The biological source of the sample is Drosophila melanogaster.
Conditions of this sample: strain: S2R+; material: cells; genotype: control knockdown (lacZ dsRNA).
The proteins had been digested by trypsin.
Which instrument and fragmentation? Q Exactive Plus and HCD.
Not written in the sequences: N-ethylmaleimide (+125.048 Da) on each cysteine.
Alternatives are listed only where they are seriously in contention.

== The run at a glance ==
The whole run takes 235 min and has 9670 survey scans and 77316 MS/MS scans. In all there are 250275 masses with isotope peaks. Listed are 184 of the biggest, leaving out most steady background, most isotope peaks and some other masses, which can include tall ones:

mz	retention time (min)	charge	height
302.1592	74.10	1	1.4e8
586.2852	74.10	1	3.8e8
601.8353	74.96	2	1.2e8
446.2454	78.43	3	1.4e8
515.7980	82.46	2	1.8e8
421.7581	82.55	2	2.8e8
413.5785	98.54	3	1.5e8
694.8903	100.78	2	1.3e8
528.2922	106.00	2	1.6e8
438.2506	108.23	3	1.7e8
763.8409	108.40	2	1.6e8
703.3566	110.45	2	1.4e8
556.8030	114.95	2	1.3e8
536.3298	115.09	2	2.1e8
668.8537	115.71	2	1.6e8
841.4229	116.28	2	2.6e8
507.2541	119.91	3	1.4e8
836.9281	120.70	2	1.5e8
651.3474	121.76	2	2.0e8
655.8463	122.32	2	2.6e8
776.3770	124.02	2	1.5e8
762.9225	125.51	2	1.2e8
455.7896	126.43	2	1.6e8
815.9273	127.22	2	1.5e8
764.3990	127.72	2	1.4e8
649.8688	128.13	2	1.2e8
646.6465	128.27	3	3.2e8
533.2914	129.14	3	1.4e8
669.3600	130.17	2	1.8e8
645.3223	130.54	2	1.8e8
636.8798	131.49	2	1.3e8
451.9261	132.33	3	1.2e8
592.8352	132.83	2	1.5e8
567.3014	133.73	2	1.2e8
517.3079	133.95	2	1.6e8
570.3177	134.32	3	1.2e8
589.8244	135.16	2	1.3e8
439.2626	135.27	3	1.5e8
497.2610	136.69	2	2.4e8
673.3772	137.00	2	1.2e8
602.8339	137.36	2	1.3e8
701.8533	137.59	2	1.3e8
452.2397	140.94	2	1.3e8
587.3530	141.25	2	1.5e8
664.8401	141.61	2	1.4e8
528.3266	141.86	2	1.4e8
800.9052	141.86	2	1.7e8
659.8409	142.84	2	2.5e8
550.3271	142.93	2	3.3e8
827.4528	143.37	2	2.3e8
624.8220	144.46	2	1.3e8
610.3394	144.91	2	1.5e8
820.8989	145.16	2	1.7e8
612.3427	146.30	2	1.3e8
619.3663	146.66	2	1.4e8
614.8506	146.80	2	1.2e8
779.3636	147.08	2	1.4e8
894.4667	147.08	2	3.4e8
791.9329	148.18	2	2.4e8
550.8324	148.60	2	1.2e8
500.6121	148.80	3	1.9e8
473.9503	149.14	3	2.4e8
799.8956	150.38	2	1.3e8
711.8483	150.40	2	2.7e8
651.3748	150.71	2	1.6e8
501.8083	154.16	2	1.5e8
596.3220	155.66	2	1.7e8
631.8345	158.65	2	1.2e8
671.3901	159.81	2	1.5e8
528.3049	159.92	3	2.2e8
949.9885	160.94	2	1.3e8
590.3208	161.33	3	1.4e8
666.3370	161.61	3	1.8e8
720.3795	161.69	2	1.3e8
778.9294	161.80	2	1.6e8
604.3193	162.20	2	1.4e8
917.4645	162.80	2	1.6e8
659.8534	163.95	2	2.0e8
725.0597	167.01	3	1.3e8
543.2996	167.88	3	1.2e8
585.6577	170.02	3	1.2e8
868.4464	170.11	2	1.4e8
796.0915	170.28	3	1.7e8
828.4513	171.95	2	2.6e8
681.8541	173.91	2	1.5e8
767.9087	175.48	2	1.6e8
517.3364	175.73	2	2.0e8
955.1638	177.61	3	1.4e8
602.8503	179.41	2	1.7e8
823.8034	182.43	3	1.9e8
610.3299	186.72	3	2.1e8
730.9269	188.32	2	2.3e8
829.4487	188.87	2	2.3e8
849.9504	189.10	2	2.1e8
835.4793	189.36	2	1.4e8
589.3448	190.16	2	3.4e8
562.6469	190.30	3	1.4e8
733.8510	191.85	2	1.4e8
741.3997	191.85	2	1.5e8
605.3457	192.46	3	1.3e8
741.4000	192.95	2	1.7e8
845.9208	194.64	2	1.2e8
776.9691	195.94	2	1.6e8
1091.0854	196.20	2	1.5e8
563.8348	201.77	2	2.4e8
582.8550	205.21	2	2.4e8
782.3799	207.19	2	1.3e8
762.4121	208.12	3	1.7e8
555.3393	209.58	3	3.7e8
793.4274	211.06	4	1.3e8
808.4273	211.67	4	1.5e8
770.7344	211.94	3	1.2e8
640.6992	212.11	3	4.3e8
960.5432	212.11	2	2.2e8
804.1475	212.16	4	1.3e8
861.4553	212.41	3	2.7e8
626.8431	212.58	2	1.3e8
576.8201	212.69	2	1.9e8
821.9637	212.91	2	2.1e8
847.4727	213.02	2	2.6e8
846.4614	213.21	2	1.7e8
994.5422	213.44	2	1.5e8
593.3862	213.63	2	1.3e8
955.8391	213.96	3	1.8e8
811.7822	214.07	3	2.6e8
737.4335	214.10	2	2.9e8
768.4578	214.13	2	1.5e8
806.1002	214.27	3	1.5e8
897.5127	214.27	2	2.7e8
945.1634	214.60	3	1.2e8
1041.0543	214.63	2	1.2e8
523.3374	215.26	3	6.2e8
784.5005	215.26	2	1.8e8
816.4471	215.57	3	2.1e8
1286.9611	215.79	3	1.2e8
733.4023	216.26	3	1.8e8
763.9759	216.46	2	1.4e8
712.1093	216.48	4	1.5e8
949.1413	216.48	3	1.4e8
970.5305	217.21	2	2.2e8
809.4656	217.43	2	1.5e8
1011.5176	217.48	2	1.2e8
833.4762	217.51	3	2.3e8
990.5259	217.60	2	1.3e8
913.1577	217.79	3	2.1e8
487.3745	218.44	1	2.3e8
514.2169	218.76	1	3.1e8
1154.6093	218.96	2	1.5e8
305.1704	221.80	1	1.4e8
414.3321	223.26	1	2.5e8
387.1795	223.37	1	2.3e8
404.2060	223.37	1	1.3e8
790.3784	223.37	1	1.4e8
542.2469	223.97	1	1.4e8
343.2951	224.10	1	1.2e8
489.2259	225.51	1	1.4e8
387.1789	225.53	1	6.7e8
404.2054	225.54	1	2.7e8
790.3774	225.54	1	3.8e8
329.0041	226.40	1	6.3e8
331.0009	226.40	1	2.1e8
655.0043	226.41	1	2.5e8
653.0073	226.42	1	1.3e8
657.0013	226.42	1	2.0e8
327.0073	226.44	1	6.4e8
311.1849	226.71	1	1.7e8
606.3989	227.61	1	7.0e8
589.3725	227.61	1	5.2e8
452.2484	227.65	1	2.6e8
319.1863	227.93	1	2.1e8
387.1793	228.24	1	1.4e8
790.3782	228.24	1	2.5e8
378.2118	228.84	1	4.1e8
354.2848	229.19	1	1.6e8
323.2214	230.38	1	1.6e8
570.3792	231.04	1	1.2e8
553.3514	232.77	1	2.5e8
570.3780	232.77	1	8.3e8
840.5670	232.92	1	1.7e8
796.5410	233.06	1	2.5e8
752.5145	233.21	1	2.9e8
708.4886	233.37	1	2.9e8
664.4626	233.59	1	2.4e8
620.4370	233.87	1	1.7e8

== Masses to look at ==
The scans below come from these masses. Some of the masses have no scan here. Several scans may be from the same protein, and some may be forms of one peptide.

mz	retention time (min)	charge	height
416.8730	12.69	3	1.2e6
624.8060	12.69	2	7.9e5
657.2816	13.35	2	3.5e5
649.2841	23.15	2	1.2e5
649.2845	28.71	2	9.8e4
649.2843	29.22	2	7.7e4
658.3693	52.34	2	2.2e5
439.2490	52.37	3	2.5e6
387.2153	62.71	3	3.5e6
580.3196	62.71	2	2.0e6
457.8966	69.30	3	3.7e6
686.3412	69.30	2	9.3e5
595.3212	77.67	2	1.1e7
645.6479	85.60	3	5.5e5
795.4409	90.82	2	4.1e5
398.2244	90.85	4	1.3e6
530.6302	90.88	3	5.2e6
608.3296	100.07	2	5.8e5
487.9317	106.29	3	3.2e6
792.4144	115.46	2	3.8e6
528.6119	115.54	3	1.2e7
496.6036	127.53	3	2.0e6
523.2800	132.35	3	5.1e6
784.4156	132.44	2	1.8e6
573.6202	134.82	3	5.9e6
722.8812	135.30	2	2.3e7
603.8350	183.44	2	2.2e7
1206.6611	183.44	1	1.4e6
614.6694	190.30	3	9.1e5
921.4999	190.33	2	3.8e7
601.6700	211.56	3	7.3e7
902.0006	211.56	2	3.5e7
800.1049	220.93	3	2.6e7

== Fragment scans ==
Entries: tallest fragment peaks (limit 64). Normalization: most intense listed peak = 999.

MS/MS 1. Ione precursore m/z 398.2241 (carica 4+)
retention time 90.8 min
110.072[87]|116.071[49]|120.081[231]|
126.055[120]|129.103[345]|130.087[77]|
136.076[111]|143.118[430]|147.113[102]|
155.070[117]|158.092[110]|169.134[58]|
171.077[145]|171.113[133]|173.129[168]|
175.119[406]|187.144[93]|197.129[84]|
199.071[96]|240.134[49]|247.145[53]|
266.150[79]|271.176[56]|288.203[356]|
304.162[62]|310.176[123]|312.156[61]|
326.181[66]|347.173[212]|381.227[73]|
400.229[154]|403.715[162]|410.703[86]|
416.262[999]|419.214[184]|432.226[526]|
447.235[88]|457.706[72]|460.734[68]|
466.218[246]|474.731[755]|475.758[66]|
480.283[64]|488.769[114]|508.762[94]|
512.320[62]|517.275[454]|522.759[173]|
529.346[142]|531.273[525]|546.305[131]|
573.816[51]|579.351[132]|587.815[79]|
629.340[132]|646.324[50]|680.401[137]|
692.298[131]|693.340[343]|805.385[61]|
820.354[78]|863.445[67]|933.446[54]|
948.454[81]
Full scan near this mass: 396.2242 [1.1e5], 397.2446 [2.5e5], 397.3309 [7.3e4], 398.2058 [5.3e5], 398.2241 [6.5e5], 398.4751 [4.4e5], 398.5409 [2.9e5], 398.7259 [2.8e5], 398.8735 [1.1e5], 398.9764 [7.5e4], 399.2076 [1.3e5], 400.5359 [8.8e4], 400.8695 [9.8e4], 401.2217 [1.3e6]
Putative peptide: KQYDREQLLQLR
Confidence: very strong
From: Eukaryotic translation initiation factor 4G1, isoform B (eIF4G1, A8DZ29)
What each peak is:
mz,ion
175.12,y1
288.20,y2
416.26,y3
529.35,y4
410.70,b6(2+)
948.45,b7
474.73,b7(2+)
531.27,b8(2+)
587.82,b9(2+)
158.09,y1-17
271.18,y2-17
512.32,y4-17
240.13,b2-17
466.22,b7-17(2+)
522.76,b8-17(2+)
136.08,imm. Y

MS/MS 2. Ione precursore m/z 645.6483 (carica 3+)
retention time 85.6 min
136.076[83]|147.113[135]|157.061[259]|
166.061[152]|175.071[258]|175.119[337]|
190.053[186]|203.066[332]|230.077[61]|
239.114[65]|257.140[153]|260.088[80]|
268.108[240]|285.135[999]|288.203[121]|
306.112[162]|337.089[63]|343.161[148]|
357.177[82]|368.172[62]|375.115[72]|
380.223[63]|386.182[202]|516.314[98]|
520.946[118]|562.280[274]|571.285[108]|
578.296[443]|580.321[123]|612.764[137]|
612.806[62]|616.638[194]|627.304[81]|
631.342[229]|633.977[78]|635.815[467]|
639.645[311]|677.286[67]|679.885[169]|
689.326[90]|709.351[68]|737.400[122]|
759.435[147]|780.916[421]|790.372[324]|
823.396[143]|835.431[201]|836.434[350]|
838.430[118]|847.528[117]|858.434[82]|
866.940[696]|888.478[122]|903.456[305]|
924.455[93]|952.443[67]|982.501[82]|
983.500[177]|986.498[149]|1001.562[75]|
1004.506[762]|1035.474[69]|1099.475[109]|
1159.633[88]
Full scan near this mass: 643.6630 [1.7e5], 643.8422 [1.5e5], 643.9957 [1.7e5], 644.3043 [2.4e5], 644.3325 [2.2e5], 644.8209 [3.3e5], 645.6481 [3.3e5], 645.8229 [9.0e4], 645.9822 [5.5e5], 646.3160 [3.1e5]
Putative peptide: SDGDSDAKSALEKDELVR
Confidence: very strong
From: Eukaryotic translation initiation factor 4G1, isoform B (eIF4G1, A8DZ29)
What each peak is:
mz,ion
175.12,y1
516.31,y4
631.34,y5
759.44,y6
380.22,y6(2+)
888.48,y7
1001.56,y8
1159.63,y10
580.32,y10(2+)
679.89,y12(2+)
737.40,y13(2+)
780.92,y14(2+)
838.43,y15(2+)
866.94,y16(2+)
578.30,y16(3+)
924.46,y17(2+)
616.64,y17(3+)
203.07,b2
260.09,b3
375.12,b4
858.43,y16-17(2+)
175.07,a2
639.65,precursor-18(3+)
Probable second peptide in the scan: FHTITTSYYR/2 at m/z 644.82, with b2 285.14, b3 386.18, y5 689.33, y6 790.37, y7 903.46, y8 1004.51

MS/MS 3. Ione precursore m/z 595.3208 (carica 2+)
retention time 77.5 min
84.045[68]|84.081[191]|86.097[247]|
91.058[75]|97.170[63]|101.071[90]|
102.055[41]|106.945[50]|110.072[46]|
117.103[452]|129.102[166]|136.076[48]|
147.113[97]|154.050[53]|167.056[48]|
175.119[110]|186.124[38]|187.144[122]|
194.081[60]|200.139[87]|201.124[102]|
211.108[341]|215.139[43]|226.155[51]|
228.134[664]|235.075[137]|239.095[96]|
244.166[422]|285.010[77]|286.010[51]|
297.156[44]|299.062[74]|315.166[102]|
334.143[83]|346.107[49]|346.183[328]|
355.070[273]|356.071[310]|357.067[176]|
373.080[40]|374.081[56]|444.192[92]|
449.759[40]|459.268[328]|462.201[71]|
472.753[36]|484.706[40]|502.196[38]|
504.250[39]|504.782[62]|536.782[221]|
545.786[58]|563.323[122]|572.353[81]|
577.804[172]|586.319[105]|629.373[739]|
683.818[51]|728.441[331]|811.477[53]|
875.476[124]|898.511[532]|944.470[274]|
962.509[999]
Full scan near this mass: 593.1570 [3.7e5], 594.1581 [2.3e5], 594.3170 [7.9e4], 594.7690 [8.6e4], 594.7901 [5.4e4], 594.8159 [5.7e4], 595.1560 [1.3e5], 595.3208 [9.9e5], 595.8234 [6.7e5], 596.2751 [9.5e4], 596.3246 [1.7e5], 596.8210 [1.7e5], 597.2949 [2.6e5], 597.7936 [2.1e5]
Putative peptide: VQSM[Oxidation]VGIIGNR
Confidence: very strong
From: Eukaryotic translation initiation factor 4G1, isoform B (eIF4G1, A8DZ29)
What each peak is:
mz,ion
175.12,y1
346.18,y3
459.27,y4
572.35,y5
629.37,y6
728.44,y7
875.48,y8
962.51,y9
545.79,y10(2+)
228.13,b2
315.17,b3
462.20,b4
811.48,y8-64
898.51,y9-64
472.75,y9-18(2+)
536.78,y10-18(2+)
211.11,b2-17
297.16,b3-18
444.19,b4-18
200.14,a2
563.32,precursor-64(2+)
586.32,precursor-18(2+)
235.08,int(SM[Oxidation])
334.14,int(SM[Oxidation]V)
84.05,imm. Q-17
86.10,imm. L/I
101.07,imm. Q

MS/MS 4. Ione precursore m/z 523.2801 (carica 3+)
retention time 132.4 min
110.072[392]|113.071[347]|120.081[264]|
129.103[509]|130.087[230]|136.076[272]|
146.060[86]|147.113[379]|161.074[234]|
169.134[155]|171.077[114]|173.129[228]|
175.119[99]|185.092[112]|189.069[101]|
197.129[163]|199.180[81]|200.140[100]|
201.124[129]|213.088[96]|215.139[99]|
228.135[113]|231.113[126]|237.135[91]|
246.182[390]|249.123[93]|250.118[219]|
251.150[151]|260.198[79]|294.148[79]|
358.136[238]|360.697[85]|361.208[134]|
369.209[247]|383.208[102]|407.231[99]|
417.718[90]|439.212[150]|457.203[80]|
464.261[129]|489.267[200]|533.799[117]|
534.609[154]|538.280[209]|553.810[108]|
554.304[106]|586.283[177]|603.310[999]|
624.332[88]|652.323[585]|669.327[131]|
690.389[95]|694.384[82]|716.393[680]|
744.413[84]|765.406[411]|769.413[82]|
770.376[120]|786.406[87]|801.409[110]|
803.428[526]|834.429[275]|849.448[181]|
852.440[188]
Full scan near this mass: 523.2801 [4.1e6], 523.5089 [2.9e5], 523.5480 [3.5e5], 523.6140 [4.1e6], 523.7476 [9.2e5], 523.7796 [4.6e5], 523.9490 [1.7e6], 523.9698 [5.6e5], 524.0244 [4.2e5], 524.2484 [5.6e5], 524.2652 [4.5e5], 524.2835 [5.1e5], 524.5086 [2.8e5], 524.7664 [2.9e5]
Putative peptide: GMIHVNLSLNQDVK
Confidence: very strong
From: Eukaryotic translation initiation factor 4G1, isoform B (eIF4G1, A8DZ29)
What each peak is:
mz,ion
147.11,y1
246.18,y2
361.21,y3
489.27,y4
603.31,y5
716.39,y6
803.43,y7
690.39,y12(2+)
189.07,b2
439.21,b4
538.28,b5
652.32,b6
765.41,b7
383.21,b7(2+)
852.44,b8
129.10,y1-18
130.09,y1-17
586.28,y5-17
786.41,y7-17
834.43,b8-18
417.72,b8-18(2+)
161.07,a2
624.33,a6
173.13,int(LS-28)
200.14,int(NL-28)
201.12,int(LS)
228.14,int(NL)
237.14,int(HV)
251.15,int(IH)
358.14,int(NQD)
457.20,int(NQDV)
464.26,int(IHVN)
110.07,imm. H

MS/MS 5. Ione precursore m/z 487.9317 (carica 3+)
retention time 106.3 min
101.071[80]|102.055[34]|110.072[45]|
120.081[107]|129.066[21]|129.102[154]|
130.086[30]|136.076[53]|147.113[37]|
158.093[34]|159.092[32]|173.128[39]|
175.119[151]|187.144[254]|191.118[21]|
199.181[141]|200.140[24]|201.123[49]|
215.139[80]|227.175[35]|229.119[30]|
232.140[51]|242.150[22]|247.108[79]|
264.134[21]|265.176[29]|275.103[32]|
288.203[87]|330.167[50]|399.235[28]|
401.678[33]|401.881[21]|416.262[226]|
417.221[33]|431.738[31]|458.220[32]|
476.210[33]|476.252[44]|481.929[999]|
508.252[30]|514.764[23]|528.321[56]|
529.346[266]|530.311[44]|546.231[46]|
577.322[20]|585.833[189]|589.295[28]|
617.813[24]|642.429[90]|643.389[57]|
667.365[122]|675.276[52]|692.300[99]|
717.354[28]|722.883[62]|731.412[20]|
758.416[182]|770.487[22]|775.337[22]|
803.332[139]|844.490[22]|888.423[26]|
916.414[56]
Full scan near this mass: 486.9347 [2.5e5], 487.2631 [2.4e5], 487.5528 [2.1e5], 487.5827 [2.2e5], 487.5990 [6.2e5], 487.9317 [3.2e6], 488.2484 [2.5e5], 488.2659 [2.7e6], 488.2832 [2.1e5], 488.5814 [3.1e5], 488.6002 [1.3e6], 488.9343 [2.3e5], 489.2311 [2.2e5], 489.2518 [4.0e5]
Against scan 1, the neutral mass is about 128.09 Da lighter. The peaks in common include that scan's y1, y2, y3 and y4.
Putative peptide: QYDREQLLQLR
Confidence: very strong
From: Eukaryotic translation initiation factor 4G1, isoform B (eIF4G1, A8DZ29)
What each peak is:
mz,ion
175.12,y1
288.20,y2
416.26,y3
529.35,y4
265.18,y4(2+)
642.43,y5
770.49,y6
528.32,y8(2+)
585.83,y9(2+)
667.37,y10(2+)
692.30,b5
158.09,y1-17
399.24,y3-17
577.32,y9-17(2+)
275.10,b2-17
546.23,b4-17
675.28,b5-17
803.33,b6-17
401.68,b6-18(2+)
916.41,b7-17
458.22,b7-18(2+)
514.76,b8-18(2+)
101.07,a1
264.13,a2
481.93,precursor-18(3+)
199.18,int(LL-28)
227.18,int(LL)
242.15,int(QL)
102.06,imm. E
136.08,imm. Y

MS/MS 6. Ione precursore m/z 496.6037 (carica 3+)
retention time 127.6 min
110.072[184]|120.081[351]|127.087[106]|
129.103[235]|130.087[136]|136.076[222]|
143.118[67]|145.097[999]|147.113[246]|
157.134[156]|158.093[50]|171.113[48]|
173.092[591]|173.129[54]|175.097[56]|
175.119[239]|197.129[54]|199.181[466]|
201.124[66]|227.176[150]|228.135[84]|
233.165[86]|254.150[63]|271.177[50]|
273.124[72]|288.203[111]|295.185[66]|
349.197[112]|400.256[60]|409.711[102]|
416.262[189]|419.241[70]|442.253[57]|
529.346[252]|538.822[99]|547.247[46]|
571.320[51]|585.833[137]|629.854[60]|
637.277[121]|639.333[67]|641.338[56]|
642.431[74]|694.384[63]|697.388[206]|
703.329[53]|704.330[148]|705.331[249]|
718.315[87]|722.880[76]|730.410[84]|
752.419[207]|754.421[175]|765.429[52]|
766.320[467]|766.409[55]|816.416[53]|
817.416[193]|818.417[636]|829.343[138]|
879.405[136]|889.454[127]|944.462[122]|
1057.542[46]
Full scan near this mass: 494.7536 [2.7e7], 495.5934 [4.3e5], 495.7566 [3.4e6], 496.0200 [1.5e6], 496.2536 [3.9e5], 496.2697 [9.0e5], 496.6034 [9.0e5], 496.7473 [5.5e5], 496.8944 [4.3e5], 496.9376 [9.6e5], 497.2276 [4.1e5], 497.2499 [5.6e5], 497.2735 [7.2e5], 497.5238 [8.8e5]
Compared with scan 5, the neutral mass is about 26.02 Da heavier. Shared peaks include that scan's y1, y2, y3, y4, y5 and y9(2+). Moved by the same mass: that scan's b5 to 718.32.
Putative peptide: [Delta:H(2)C(2)]-QYDREQLLQLR
Confidence: strong
From: Eukaryotic translation initiation factor 4G1, isoform B (eIF4G1, A8DZ29)
What each peak is:
mz,ion
175.12,y1
288.20,y2
416.26,y3
529.35,y4
642.43,y5
585.83,y9(2+)
718.32,b5
158.09,y1-17
271.18,y2-17
829.34,b6-17
127.09,a1
136.08,imm. Y

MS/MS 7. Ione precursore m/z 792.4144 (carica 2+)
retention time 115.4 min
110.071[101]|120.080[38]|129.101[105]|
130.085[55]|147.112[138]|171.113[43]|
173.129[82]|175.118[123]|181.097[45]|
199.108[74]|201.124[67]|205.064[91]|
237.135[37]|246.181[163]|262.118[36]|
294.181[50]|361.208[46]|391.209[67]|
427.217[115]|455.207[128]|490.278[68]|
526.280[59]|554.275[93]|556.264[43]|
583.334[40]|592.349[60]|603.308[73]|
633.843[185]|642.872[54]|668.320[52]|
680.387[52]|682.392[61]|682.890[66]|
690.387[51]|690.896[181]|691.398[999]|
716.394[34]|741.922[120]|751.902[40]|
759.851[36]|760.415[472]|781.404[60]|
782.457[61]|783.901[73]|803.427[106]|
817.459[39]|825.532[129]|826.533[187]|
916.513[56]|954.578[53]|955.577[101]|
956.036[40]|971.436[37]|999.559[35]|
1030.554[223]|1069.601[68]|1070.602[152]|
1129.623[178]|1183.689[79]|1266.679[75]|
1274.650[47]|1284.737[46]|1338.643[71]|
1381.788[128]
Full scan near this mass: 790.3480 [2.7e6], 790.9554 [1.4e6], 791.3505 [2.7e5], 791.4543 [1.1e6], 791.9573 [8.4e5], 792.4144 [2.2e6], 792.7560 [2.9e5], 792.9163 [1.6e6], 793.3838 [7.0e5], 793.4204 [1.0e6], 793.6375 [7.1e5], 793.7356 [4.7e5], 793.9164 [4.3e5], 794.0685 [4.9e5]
Relative to scan 4, the neutral mass is about 16.00 Da heavier. Recurring here: that scan's y1, y2, y3, y5, y6, y7 and y12(2+). Moved by the same mass: scan 4's b2 to 205.06, b4 to 455.21, b5 to 554.28, b6 to 668.32, b7 to 781.40.
Putative peptide: GM[Oxidation]IHVNLSLNQDVK
Confidence: very strong
From: Eukaryotic translation initiation factor 4G1, isoform B (eIF4G1, A8DZ29)
What each peak is:
mz,ion
147.11,y1
246.18,y2
361.21,y3
603.31,y5
716.39,y6
803.43,y7
916.51,y8
1030.55,y9
1129.62,y10
1266.68,y11
633.84,y11(2+)
690.39,y12(2+)
205.06,b2
455.21,b4
554.28,b5
668.32,b6
781.40,b7
391.21,b7(2+)
1338.64,b12
129.10,y1-18
130.09,y1-17
490.28,b5-64
1274.65,b12-64
526.28,a5
760.42,precursor-64(2+)
783.90,precursor-17(2+)
110.07,imm. H

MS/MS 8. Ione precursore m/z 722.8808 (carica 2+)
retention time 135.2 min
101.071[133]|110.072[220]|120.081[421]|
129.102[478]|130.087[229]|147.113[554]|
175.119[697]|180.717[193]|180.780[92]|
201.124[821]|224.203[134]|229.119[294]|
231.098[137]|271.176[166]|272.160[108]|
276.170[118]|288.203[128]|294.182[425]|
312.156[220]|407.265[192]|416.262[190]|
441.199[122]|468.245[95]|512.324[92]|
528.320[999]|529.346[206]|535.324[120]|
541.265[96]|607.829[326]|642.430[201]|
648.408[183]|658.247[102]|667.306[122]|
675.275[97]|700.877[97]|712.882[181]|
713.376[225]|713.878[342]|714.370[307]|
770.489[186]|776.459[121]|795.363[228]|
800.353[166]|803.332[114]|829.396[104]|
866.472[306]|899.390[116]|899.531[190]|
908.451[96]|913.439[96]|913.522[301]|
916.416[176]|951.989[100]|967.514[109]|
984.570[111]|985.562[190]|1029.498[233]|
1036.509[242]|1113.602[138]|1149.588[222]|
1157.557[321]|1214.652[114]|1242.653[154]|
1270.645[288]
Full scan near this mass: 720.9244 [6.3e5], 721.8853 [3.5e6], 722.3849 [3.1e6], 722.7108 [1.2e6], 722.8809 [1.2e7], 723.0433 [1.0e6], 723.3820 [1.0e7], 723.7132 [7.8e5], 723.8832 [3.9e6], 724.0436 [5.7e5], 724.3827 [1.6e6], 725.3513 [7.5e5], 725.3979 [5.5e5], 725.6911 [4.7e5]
Compared with scan 5, this peptide measures about 17.03 Da lighter. Shared peaks include that scan's y1, y2, y3, y4, y5, y6 and y8(2+). Shifted by that mass: scan 5's b5 to 675.28.
Putative peptide: [Gln->pyro-Glu]-QYDREQLLQLR
Confidence: very strong
From: Eukaryotic translation initiation factor 4G1, isoform B (eIF4G1, A8DZ29)
What each peak is:
mz,ion
175.12,y1
288.20,y2
416.26,y3
529.35,y4
642.43,y5
770.49,y6
899.53,y7
528.32,y8(2+)
675.28,b5
803.33,b6
916.42,b7
1029.50,b8
1157.56,b9
1270.65,b10
271.18,y2-17
512.32,y4-17
658.25,b5-17
899.39,b7-17
1242.65,a10
713.88,precursor-18(2+)
714.37,precursor-17(2+)
101.07,imm. Q
Probable second peptide in the scan: DLTEAHQLQLFK/2 at m/z 721.89, with y1 147.11, b2 229.12, y2 294.18, y3 407.27, y4 535.32, y5 648.41, b6 667.31, b7 795.36, b8 908.45, y7 913.52, y8 984.57, b9 1036.51, y9 1113.60, b10 1149.59, y10 1214.65

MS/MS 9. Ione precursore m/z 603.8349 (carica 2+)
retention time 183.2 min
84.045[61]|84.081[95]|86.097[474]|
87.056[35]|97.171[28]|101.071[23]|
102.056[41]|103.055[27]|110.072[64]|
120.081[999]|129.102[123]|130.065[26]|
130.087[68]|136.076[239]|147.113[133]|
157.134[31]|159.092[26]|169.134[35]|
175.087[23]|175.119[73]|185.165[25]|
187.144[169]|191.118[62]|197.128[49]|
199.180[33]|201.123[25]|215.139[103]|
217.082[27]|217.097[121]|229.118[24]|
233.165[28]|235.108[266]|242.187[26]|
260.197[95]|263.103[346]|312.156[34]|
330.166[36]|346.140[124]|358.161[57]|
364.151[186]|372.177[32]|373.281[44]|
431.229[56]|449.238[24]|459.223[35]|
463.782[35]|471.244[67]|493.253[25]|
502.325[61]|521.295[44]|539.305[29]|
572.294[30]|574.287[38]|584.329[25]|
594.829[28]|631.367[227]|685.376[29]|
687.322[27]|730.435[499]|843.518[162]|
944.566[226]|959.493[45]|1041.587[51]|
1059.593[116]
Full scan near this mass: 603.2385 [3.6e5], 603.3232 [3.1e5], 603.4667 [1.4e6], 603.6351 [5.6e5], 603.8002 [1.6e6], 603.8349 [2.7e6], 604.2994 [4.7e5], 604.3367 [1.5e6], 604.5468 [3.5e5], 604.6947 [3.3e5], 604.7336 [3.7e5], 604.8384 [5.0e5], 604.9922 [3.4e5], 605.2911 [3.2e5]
Putative peptide: FDTLVEEIIK
Confidence: very strong
From: Eukaryotic translation initiation factor 4G1, isoform B (eIF4G1, A8DZ29)
What each peak is:
mz,ion
147.11,y1
260.20,y2
373.28,y3
502.33,y4
631.37,y5
730.44,y6
843.52,y7
944.57,y8
1059.59,y9
263.10,b2
364.15,b3
129.10,y1-18
130.09,y1-17
242.19,y2-18
463.78,y8-18(2+)
1041.59,y9-18
521.30,y9-18(2+)
346.14,b3-18
459.22,b4-18
235.11,a2
594.83,precursor-18(2+)
187.14,int(TL-28)
197.13,int(TL-18)
201.12,int(VE-28)
215.14,int(TL)
217.08,int(DT)
229.12,int(VE)
312.16,int(DTL-18)
330.17,int(DTL)
358.16,int(VEE)
372.18,int(EEI)
471.24,int(LVEE)
84.05,imm. E-18
84.08,imm. K-17
86.10,imm. L/I
102.06,imm. E
120.08,imm. F

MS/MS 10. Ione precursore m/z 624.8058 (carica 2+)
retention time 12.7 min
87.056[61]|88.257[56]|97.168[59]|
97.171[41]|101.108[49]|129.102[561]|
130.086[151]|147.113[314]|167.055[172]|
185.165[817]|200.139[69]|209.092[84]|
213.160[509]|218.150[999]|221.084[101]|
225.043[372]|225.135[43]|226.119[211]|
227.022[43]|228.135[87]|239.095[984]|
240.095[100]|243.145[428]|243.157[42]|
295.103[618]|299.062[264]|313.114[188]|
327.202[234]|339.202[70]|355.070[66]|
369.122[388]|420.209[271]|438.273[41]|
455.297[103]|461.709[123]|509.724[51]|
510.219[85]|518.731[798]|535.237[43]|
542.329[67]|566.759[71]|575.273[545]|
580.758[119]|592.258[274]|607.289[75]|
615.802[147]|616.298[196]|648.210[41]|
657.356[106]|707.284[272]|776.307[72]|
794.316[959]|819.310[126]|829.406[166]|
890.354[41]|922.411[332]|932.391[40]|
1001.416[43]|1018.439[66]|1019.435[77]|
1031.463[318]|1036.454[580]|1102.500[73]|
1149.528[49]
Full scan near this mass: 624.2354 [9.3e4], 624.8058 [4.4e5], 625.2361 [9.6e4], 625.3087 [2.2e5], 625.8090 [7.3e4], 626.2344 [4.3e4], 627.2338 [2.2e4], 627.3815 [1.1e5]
Putative peptide: VLNKSDGDSDAK
Confidence: very strong
From: Eukaryotic translation initiation factor 4G1, isoform B (eIF4G1, A8DZ29)
What each peak is:
mz,ion
147.11,y1
218.15,y2
420.21,y4
535.24,y5
592.26,y6
707.28,y7
794.32,y8
922.41,y9
461.71,y9(2+)
1036.45,y10
518.73,y10(2+)
1149.53,y11
575.27,y11(2+)
213.16,b2
327.20,b3
455.30,b4
542.33,b5
657.36,b6
829.41,b8
1031.46,b10
1102.50,b11
129.10,y1-18
130.09,y1-17
200.14,y2-18
776.31,y8-18
1018.44,y10-18
1019.44,y10-17
509.72,y10-18(2+)
510.22,y10-17(2+)
566.76,y11-17(2+)
438.27,b4-17
185.17,a2
615.80,precursor-18(2+)
616.30,precursor-17(2+)
228.14,int(LN)
243.15,int(NK)
87.06,imm. N
101.11,imm. K

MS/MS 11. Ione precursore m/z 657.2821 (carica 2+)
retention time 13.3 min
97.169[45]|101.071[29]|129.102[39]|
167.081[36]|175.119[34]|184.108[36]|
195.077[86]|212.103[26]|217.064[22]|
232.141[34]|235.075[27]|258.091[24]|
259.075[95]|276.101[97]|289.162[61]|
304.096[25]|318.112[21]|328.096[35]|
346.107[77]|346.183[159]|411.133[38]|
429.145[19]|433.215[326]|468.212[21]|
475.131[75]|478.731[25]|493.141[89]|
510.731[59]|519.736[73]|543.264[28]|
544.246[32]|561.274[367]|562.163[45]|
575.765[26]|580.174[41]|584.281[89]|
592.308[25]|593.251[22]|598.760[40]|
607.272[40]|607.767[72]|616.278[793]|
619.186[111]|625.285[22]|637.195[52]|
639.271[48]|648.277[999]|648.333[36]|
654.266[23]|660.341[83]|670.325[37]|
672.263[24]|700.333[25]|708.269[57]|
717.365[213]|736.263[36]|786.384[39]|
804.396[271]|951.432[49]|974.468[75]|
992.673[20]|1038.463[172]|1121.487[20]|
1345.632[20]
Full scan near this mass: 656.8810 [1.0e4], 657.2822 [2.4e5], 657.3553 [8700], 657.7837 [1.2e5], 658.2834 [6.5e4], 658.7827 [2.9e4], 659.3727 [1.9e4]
Putative peptide: QM[Oxidation]SM[Oxidation]SGVQSGGGR
Confidence: very strong
From: Eukaryotic translation initiation factor 4G1, isoform B (eIF4G1, A8DZ29)
What each peak is:
mz,ion
175.12,y1
232.14,y2
289.16,y3
346.18,y4
433.22,y5
561.27,y6
660.34,y7
717.37,y8
804.40,y9
951.43,y10
1038.46,y11
519.74,y11(2+)
593.25,y12(2+)
276.10,b2
543.26,y6-18
544.25,y6-17
700.33,y8-17
786.38,y9-18
974.47,y11-64
510.73,y11-18(2+)
212.10,b2-64
258.09,b2-18
259.08,b2-17
346.11,b3-17
493.14,b4-17
580.17,b5-17
637.20,b6-17
736.26,b7-17
101.07,a1
625.29,precursor-64(2+)
648.28,precursor-18(2+)
217.06,int(M[Oxidation]S-18)
235.08,int(M[Oxidation]S)

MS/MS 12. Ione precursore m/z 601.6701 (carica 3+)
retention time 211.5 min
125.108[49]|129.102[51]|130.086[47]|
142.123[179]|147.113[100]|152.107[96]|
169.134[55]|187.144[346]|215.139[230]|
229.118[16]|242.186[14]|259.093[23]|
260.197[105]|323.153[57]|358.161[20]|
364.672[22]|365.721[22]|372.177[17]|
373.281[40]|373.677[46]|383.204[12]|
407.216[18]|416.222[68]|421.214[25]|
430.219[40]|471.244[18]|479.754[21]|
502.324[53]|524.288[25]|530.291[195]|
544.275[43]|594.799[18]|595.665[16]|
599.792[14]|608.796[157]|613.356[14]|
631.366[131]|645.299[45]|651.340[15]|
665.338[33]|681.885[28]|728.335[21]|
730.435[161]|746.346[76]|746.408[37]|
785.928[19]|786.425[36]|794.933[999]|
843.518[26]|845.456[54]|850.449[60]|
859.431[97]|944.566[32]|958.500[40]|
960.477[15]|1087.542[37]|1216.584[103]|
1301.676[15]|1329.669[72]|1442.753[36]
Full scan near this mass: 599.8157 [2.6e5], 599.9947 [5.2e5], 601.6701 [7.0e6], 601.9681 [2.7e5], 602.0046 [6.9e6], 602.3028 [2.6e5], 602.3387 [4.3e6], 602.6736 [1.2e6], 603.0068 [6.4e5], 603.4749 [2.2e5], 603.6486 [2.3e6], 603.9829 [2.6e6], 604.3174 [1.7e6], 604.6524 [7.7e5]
Against scan 9, the neutral mass is about 596.33 Da heavier. Shared peaks include that scan's y1, y2, y3, y4, y5, y6, y7 and y8. Moved by the same mass: scan 9's b2 to 859.43 (b7 here), b3 to 960.48 (b8 here).
Putative peptide: LTPERFDTLVEEIIK
Confidence: very strong
From: Eukaryotic translation initiation factor 4G1, isoform B (eIF4G1, A8DZ29)
What each peak is:
mz,ion
147.11,y1
260.20,y2
373.28,y3
187.14,y3(2+)
502.32,y4
631.37,y5
730.44,y6
365.72,y6(2+)
843.52,y7
944.57,y8
681.89,y11(2+)
746.41,y12(2+)
794.93,y13(2+)
530.29,y13(3+)
845.46,y14(2+)
215.14,b2
859.43,b7
430.22,b7(2+)
960.48,b8
1301.68,b11
651.34,b11(2+)
129.10,y1-18
130.09,y1-17
242.19,y2-18
613.36,y5-18
785.93,y13-18(2+)
786.43,y13-17(2+)
421.21,b7-18(2+)
595.67,precursor-18(3+)
229.12,int(VE)
259.09,int(EE)
358.16,int(VEE)
372.18,int(EEI)
383.20,int(PER)
471.24,int(LVEE)
645.30,int(PERFD)
746.35,int(PERFDT)

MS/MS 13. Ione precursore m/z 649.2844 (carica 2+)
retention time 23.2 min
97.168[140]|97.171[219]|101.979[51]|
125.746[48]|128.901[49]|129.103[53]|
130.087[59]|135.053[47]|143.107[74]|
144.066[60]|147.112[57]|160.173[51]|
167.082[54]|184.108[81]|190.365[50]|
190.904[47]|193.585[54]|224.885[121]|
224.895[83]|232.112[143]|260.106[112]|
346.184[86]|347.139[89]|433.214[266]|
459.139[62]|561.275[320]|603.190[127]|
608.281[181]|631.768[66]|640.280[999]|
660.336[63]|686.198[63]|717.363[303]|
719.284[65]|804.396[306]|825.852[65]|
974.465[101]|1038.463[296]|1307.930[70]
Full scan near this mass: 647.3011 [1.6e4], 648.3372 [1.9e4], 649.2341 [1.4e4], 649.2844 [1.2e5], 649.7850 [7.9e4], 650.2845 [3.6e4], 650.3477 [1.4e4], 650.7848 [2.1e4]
Compared with scan 11, the neutral mass is about 16.00 Da lighter. Recurring here: that scan's y4, y5, y6, y7, y8, y9 and y11. Shifted by that mass: that scan's b2 to 260.11.
Putative peptide: QMSM[Oxidation]SGVQSGGGR
Confidence: very strong
From: Eukaryotic translation initiation factor 4G1, isoform B (eIF4G1, A8DZ29)
What each peak is:
mz,ion
346.18,y4
433.21,y5
561.28,y6
660.34,y7
717.36,y8
804.40,y9
1038.46,y11
260.11,b2
347.14,b3
974.47,y11-64
719.28,b7-18
232.11,a2
640.28,precursor-18(2+)

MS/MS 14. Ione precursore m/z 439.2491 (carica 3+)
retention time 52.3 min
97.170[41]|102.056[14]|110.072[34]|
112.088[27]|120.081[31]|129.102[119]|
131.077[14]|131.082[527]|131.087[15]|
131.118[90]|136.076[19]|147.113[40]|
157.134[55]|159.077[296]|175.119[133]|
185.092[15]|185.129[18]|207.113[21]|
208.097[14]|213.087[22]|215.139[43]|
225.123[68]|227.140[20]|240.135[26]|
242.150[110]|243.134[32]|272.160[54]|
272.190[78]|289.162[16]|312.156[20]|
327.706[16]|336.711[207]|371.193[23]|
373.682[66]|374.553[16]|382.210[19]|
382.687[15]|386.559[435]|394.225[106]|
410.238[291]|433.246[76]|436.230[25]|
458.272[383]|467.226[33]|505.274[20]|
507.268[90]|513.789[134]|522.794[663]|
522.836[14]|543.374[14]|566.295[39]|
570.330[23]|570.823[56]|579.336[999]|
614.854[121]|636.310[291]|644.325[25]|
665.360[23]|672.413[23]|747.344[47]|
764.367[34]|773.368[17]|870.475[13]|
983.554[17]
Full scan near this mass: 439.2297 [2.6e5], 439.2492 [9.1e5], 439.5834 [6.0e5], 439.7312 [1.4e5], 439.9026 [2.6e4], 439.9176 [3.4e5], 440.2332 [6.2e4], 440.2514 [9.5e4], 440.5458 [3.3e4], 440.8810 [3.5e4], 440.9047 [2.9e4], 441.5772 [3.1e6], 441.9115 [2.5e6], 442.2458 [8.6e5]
Putative peptide: SALEKDELVRR
Confidence: very strong
From: Eukaryotic translation initiation factor 4G1, isoform B (eIF4G1, A8DZ29)
What each peak is:
mz,ion
175.12,y1
543.37,y4
272.19,y4(2+)
672.41,y5
336.71,y5(2+)
394.23,y6(2+)
458.27,y7(2+)
522.79,y8(2+)
579.34,y9(2+)
386.56,y9(3+)
614.85,y10(2+)
410.24,y10(3+)
159.08,b2
272.16,b3
644.33,b6
773.37,b7
327.71,y5-18(2+)
513.79,y8-18(2+)
570.33,y9-18(2+)
570.82,y9-17(2+)
131.08,a2
433.25,precursor-18(3+)
157.13,int(AL-28)
185.13,int(AL)
215.14,int(LE-28)
225.12,int(LE-18)
243.13,int(LE)
102.06,imm. E
112.09,imm. R-17

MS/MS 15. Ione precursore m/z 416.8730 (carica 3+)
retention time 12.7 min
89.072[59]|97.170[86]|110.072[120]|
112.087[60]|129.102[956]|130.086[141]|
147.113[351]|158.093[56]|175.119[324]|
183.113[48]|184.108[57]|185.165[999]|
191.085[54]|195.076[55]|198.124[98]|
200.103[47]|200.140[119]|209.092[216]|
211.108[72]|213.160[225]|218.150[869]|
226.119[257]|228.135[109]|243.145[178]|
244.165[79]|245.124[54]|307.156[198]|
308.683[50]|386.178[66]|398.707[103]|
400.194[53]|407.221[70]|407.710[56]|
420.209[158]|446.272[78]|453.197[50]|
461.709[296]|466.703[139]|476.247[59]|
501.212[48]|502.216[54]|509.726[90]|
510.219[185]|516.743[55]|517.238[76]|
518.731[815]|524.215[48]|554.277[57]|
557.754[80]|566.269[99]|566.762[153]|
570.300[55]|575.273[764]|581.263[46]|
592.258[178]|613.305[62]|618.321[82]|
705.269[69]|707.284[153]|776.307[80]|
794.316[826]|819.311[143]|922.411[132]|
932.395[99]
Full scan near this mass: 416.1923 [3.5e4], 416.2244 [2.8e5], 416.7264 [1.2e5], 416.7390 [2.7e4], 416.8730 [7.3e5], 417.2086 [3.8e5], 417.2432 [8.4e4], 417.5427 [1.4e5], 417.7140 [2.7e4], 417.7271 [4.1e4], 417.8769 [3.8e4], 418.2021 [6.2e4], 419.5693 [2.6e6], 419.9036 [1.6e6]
Same neutral mass as scan 10, at another charge and at about the same time. Shared peaks include that scan's y4, y6, y7, y8, y9, y9(2+), y10(2+) and y11(2+).
Putative peptide: VLNKSDGDSDAK
Confidence: very strong
From: Eukaryotic translation initiation factor 4G1, isoform B (eIF4G1, A8DZ29)
What each peak is:
mz,ion
147.11,y1
218.15,y2
420.21,y4
592.26,y6
707.28,y7
794.32,y8
922.41,y9
461.71,y9(2+)
518.73,y10(2+)
575.27,y11(2+)
213.16,b2
129.10,y1-18
130.09,y1-17
200.14,y2-18
776.31,y8-18
453.20,y9-17(2+)
509.73,y10-18(2+)
510.22,y10-17(2+)
566.27,y11-18(2+)
566.76,y11-17(2+)
185.17,a2
228.14,int(LN)
243.15,int(NK)

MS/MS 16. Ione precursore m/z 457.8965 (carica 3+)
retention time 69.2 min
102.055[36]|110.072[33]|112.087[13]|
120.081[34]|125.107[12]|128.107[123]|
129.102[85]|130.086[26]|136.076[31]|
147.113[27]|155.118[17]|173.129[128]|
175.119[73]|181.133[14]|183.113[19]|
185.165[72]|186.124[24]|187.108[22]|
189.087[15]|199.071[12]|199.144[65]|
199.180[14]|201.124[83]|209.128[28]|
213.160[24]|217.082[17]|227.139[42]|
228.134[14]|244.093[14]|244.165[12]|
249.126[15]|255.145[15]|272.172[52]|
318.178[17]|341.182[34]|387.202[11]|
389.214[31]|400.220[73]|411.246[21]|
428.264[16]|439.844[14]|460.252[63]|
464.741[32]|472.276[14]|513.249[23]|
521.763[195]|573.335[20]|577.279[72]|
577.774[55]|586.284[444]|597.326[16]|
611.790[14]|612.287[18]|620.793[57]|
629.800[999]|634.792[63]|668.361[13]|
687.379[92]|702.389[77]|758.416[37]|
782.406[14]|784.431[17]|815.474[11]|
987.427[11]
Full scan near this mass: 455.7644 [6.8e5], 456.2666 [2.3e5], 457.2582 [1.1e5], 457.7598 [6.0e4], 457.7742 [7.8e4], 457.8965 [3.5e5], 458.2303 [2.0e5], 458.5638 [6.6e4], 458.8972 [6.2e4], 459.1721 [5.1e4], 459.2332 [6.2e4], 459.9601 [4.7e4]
Putative peptide: LSENENAWRPR
Confidence: very strong
From: Eukaryotic translation initiation factor 4G1, isoform B (eIF4G1, A8DZ29)
What each peak is:
mz,ion
175.12,y1
272.17,y2
400.22,y6(2+)
464.74,y7(2+)
521.76,y8(2+)
586.28,y9(2+)
629.80,y10(2+)
201.12,b2
255.15,y2-17
411.25,y3-17
597.33,y4-17
668.36,y5-17
782.41,y6-17
513.25,y8-17(2+)
577.28,y9-18(2+)
577.77,y9-17(2+)
620.79,y10-18(2+)
183.11,b2-18
173.13,a2
189.09,int(SE-28)
199.07,int(SE-18)
217.08,int(SE)
244.09,int(EN)
102.06,imm. E
112.09,imm. R-17

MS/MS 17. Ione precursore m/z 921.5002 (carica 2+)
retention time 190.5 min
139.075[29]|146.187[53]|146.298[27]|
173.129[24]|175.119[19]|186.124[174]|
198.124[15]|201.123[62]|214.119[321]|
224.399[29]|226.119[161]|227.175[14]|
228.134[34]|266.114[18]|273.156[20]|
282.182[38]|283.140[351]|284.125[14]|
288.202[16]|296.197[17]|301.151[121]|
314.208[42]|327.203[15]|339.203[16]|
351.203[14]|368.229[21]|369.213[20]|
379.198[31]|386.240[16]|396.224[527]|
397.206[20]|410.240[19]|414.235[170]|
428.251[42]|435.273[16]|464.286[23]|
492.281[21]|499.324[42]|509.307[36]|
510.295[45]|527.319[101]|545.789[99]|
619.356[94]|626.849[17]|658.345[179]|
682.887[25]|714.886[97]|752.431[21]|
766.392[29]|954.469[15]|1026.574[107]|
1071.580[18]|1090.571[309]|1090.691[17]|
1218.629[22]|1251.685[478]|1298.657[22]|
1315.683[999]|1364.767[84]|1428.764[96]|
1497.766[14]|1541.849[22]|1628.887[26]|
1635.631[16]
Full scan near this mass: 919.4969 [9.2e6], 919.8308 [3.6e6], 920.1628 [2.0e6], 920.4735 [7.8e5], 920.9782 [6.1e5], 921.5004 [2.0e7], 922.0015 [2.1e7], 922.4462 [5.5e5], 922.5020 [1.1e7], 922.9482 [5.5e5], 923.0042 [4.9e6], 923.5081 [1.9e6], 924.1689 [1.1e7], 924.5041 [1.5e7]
Putative peptide: NVSILPQPNLM[Oxidation]PSFIR
Confidence: very strong
From: Eukaryotic translation initiation factor 4G1, isoform B (eIF4G1, A8DZ29)
What each peak is:
mz,ion
175.12,y1
288.20,y2
435.27,y3
619.36,y5
766.39,y6
1090.57,y9
545.79,y9(2+)
1218.63,y10
1315.68,y11
658.35,y11(2+)
1428.76,y12
714.89,y12(2+)
1541.85,y13
1628.89,y14
214.12,b2
301.15,b3
414.24,b4
527.32,b5
752.43,b7
1026.57,y9-64
1251.69,y11-64
1298.66,y11-17
1364.77,y12-64
682.89,y12-64(2+)
283.14,b3-18
284.13,b3-17
396.22,b4-18
397.21,b4-17
509.31,b5-18
510.30,b5-17
186.12,a2
273.16,a3
386.24,a4
499.32,a5
173.13,int(SI-28)
198.12,int(PQ-28)
201.12,int(SI)
226.12,int(PQ)
227.18,int(IL)
228.13,int(NL)
296.20,int(SIL-18)
314.21,int(SIL)
339.20,int(LPQ)

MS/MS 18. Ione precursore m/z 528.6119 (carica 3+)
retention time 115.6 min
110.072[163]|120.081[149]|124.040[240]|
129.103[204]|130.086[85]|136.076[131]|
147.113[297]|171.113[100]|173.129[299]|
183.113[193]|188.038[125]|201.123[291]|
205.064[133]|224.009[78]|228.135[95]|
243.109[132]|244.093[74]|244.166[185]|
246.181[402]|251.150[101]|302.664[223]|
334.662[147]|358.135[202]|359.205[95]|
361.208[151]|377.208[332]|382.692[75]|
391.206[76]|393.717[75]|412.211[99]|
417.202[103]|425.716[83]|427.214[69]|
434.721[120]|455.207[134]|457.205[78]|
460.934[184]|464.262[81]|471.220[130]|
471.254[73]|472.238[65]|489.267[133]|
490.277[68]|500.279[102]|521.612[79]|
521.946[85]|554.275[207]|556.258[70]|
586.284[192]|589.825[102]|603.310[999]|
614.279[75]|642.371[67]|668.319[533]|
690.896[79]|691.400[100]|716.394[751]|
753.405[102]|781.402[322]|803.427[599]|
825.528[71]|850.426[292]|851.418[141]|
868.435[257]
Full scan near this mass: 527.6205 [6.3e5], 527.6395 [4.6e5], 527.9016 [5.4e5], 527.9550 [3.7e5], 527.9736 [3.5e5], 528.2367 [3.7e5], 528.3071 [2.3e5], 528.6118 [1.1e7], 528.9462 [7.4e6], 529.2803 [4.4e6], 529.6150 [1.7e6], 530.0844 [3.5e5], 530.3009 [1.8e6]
The same neutral mass as scan 7, at another charge and at about the same time. Shared peaks include scan 7's b7, b7(2+), y1, y2, y3, y5, y6 and y7.
Putative peptide: GM[Oxidation]IHVNLSLNQDVK
Confidence: very strong
From: Eukaryotic translation initiation factor 4G1, isoform B (eIF4G1, A8DZ29)
What each peak is:
mz,ion
147.11,y1
246.18,y2
361.21,y3
489.27,y4
603.31,y5
716.39,y6
803.43,y7
205.06,b2
455.21,b4
554.28,b5
668.32,b6
334.66,b6(2+)
781.40,b7
391.21,b7(2+)
868.44,b8
434.72,b8(2+)
129.10,y1-18
130.09,y1-17
471.25,y4-18
472.24,y4-17
586.28,y5-17
490.28,b5-64
382.69,b7-17(2+)
850.43,b8-18
425.72,b8-18(2+)
427.21,a4
753.41,a7
173.13,int(LS-28)
183.11,int(LS-18)
201.12,int(LS)
228.14,int(NL)
243.11,int(NQ)
244.09,int(QD)
251.15,int(IH)
358.14,int(NQD)
457.21,int(NQDV)
464.26,int(IHVN)
471.22,int(LNQD)
110.07,imm. H

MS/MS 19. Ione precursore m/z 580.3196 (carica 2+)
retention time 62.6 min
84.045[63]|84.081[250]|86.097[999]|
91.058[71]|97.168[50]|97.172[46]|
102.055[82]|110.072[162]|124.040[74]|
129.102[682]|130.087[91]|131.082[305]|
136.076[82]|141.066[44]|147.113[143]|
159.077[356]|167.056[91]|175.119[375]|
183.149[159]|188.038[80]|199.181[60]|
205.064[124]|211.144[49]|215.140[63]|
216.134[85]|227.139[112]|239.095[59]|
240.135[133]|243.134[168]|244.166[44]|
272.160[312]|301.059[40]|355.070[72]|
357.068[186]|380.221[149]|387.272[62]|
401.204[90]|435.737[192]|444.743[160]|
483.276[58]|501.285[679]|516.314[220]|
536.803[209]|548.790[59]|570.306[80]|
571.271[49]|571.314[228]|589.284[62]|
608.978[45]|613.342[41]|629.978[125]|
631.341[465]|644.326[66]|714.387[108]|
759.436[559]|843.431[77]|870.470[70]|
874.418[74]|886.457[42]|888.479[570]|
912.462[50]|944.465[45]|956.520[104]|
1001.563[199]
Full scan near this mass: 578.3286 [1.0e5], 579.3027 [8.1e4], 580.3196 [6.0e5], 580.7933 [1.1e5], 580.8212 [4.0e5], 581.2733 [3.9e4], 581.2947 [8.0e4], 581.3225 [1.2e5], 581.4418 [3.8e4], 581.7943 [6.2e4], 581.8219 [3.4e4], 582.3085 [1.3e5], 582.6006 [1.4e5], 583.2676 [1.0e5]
Against scan 14, the neutral mass is about 156.10 Da lighter. The peaks in common include scan 14's b2, b3, b6 and y1. Shifted by that mass, divided by the ion's charge: that scan's y4 to 387.27 (y3 here), y5 to 516.31 (y4 here), y7(2+) to 380.22 (y6(2+) here), y8(2+) to 444.74 (y7(2+) here), y9(2+) to 501.29 (y8(2+) here).
Putative peptide: SALEKDELVR
Confidence: very strong
From: Eukaryotic translation initiation factor 4G1, isoform B (eIF4G1, A8DZ29)
What each peak is:
mz,ion
175.12,y1
387.27,y3
516.31,y4
631.34,y5
759.44,y6
380.22,y6(2+)
888.48,y7
444.74,y7(2+)
1001.56,y8
501.29,y8(2+)
536.80,y9(2+)
159.08,b2
272.16,b3
401.20,b4
644.33,b6
886.46,b8
870.47,y7-18
435.74,y7-18(2+)
141.07,b2-18
131.08,a2
244.17,a3
571.31,precursor-18(2+)
215.14,int(LE-28)
243.13,int(LE)
84.05,imm. E-18
84.08,imm. K-17
86.10,imm. L/I
102.06,imm. E

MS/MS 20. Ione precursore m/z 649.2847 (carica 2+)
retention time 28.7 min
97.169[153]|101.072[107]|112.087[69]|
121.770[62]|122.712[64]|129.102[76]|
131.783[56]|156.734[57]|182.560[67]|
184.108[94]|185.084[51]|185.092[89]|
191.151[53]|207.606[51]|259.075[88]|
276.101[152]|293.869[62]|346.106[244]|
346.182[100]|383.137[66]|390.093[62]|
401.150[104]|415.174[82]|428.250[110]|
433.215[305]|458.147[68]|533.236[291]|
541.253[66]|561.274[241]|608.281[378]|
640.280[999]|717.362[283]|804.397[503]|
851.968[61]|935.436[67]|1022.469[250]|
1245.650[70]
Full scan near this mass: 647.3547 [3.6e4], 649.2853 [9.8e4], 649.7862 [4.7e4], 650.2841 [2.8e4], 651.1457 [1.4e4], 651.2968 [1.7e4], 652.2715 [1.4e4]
The same precursor as scan 13, but 6 min later. A modification may sit on another residue here, which would move the fragments between the two sites. Recurring here: that scan's y4, y5, y6, y8 and y9.
Putative peptide: QM[Oxidation]SMSGVQSGGGR
Confidence: very strong
From: Eukaryotic translation initiation factor 4G1, isoform B (eIF4G1, A8DZ29)
What each peak is:
mz,ion
346.18,y4
433.22,y5
561.27,y6
717.36,y8
804.40,y9
935.44,y10
1022.47,y11
276.10,b2
259.08,b2-17
346.11,b3-17
101.07,a1
640.28,precursor-18(2+)
112.09,imm. R-17

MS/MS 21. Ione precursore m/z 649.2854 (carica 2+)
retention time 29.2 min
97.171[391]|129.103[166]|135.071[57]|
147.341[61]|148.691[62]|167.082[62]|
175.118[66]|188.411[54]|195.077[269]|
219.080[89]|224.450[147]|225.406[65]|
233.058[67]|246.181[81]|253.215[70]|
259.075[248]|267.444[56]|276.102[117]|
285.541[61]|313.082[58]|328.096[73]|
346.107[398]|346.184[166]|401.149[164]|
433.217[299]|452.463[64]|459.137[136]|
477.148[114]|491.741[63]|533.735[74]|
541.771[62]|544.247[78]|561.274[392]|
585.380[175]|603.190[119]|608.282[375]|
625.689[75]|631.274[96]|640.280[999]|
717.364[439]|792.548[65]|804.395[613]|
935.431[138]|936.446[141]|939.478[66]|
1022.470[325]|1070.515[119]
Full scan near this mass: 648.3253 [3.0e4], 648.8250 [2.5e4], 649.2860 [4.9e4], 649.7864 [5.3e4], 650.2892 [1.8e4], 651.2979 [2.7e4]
The same precursor as scan 20. Recurring here: scan 20's b2, y4, y5, y6, y8, y9, y10 and y11.
Putative peptide: QM[Oxidation]SMSGVQSGGGR
Confidence: very strong
From: Eukaryotic translation initiation factor 4G1, isoform B (eIF4G1, A8DZ29)
What each peak is:
mz,ion
175.12,y1
346.18,y4
433.22,y5
561.27,y6
717.36,y8
804.40,y9
935.43,y10
1022.47,y11
276.10,b2
544.25,y6-17
259.08,b2-17
346.11,b3-17
477.15,b4-17
640.28,precursor-18(2+)
219.08,int(SM)

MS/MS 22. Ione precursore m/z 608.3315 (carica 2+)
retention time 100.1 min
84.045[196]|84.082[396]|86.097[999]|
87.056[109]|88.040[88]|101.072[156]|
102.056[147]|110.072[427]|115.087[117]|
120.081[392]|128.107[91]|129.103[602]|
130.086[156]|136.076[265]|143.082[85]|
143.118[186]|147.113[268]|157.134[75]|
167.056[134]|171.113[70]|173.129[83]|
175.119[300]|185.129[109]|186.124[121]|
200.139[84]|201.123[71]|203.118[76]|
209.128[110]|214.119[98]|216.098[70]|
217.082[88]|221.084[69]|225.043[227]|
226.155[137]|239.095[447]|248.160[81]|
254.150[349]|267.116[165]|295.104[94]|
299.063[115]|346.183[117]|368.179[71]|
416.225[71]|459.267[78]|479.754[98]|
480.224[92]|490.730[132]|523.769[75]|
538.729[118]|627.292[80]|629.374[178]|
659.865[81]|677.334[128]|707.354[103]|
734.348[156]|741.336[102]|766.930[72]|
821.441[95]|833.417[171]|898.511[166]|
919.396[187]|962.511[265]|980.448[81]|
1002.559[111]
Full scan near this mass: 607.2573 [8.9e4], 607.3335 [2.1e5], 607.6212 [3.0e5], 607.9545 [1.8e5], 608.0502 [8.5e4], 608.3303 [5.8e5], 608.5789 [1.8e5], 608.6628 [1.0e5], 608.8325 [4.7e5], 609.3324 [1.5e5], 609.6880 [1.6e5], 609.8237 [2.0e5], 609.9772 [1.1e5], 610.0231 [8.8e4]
Relative to scan 3, this peptide measures about 26.02 Da heavier. The peaks in common include that scan's y1, y3, y4, y6 and y9. Shifted by that mass: that scan's b2 to 254.15.
Putative peptide: [Delta:H(2)C(2)]-VQSM[Oxidation]VGIIGNR
Confidence: strong
From: Eukaryotic translation initiation factor 4G1, isoform B (eIF4G1, A8DZ29)
What each peak is:
mz,ion
175.12,y1
346.18,y3
459.27,y4
629.37,y6
962.51,y9
254.15,b2
898.51,y9-64
226.16,a2
84.05,imm. Q-17
86.10,imm. L/I
87.06,imm. N
101.07,imm. Q

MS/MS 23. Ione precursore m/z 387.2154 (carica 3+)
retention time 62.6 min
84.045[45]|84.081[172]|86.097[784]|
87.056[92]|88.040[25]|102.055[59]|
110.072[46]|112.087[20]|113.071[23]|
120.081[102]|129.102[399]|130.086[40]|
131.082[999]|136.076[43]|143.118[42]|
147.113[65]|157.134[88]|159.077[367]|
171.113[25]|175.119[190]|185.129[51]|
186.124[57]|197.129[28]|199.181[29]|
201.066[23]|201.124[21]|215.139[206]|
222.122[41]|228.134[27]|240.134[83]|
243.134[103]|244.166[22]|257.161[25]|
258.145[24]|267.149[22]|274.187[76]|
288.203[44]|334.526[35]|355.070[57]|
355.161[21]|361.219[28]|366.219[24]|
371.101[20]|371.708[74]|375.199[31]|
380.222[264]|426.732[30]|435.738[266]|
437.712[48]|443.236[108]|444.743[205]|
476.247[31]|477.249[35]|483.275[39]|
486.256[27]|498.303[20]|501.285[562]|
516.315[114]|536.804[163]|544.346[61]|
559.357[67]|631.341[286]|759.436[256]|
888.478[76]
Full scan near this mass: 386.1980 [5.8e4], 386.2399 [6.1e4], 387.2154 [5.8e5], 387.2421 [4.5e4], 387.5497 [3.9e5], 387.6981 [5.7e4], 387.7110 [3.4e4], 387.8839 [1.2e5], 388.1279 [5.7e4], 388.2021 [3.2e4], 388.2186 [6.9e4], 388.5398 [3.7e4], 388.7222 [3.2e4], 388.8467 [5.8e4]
Same neutral mass as scan 19, in a different charge state and at about the same time. Shared peaks include scan 19's y4, y5, y6, y6(2+), y7, y7(2+), y8(2+) and y9(2+).
Putative peptide: SALEKDELVR
Confidence: very strong
From: Eukaryotic translation initiation factor 4G1, isoform B (eIF4G1, A8DZ29)
What each peak is:
mz,ion
175.12,y1
274.19,y2
516.32,y4
631.34,y5
759.44,y6
380.22,y6(2+)
888.48,y7
444.74,y7(2+)
501.29,y8(2+)
334.53,y8(3+)
536.80,y9(2+)
159.08,b2
257.16,y2-17
498.30,y4-18
371.71,y6-17(2+)
435.74,y7-18(2+)
131.08,a2
244.17,a3
157.13,int(AL-28)
185.13,int(AL)
215.14,int(LE-28)
240.13,int(EK-18)
243.13,int(LE)
258.15,int(EK)
486.26,int(LEKD)
84.05,imm. E-18
84.08,imm. K-17
86.10,imm. L/I
88.04,imm. D
102.06,imm. E
112.09,imm. R-17

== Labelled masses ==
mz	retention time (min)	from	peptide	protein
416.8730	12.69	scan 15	VLNKSDGDSDAK	eIF4G1
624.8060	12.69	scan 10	VLNKSDGDSDAK	eIF4G1
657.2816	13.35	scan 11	QM[Oxidation]SM[Oxidation]SGVQSGGGR	eIF4G1
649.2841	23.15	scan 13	QMSM[Oxidation]SGVQSGGGR	eIF4G1
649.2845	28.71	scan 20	QM[Oxidation]SMSGVQSGGGR	eIF4G1
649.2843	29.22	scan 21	QM[Oxidation]SMSGVQSGGGR	eIF4G1
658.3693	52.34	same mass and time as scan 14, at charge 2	SALEKDELVRR	eIF4G1
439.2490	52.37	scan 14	SALEKDELVRR	eIF4G1
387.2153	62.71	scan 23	SALEKDELVR	eIF4G1
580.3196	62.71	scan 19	SALEKDELVR	eIF4G1
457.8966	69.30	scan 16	LSENENAWRPR	eIF4G1
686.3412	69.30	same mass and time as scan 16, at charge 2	LSENENAWRPR	eIF4G1
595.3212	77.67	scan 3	VQSM[Oxidation]VGIIGNR	eIF4G1
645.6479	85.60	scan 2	SDGDSDAKSALEKDELVR	eIF4G1
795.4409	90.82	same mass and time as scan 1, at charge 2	KQYDREQLLQLR	eIF4G1
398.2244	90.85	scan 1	KQYDREQLLQLR	eIF4G1
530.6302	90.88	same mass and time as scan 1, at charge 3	KQYDREQLLQLR	eIF4G1
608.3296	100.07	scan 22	[Delta:H(2)C(2)]-VQSM[Oxidation]VGIIGNR	eIF4G1
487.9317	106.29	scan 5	QYDREQLLQLR	eIF4G1
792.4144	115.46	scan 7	GM[Oxidation]IHVNLSLNQDVK	eIF4G1
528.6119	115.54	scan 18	GM[Oxidation]IHVNLSLNQDVK	eIF4G1
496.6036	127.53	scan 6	[Delta:H(2)C(2)]-QYDREQLLQLR	eIF4G1
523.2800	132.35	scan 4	GMIHVNLSLNQDVK	eIF4G1
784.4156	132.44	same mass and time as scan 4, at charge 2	GMIHVNLSLNQDVK	eIF4G1
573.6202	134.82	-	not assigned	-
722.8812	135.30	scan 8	[Gln->pyro-Glu]-QYDREQLLQLR	eIF4G1
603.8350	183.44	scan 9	FDTLVEEIIK	eIF4G1
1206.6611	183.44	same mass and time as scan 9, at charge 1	FDTLVEEIIK	eIF4G1
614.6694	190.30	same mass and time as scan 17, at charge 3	NVSILPQPNLM[Oxidation]PSFIR	eIF4G1
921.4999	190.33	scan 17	NVSILPQPNLM[Oxidation]PSFIR	eIF4G1
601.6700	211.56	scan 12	LTPERFDTLVEEIIK	eIF4G1
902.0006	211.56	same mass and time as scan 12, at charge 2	LTPERFDTLVEEIIK	eIF4G1
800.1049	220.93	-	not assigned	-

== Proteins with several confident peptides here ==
- Scans 1, 2, 3, 4, 5, 6, 7, 8, 9, 10, 11, 12, 13, 14, 15, 16, 17, 18, 19, 20, 21, 22 and 23: 13 peptides of Eukaryotic translation initiation factor 4G1, isoform B (eIF4G1, A8DZ29). These scans cover residues 872-883, 896-911, 919-929, 941-953, 958-1005 and 1013-1027 of its 1919 residues.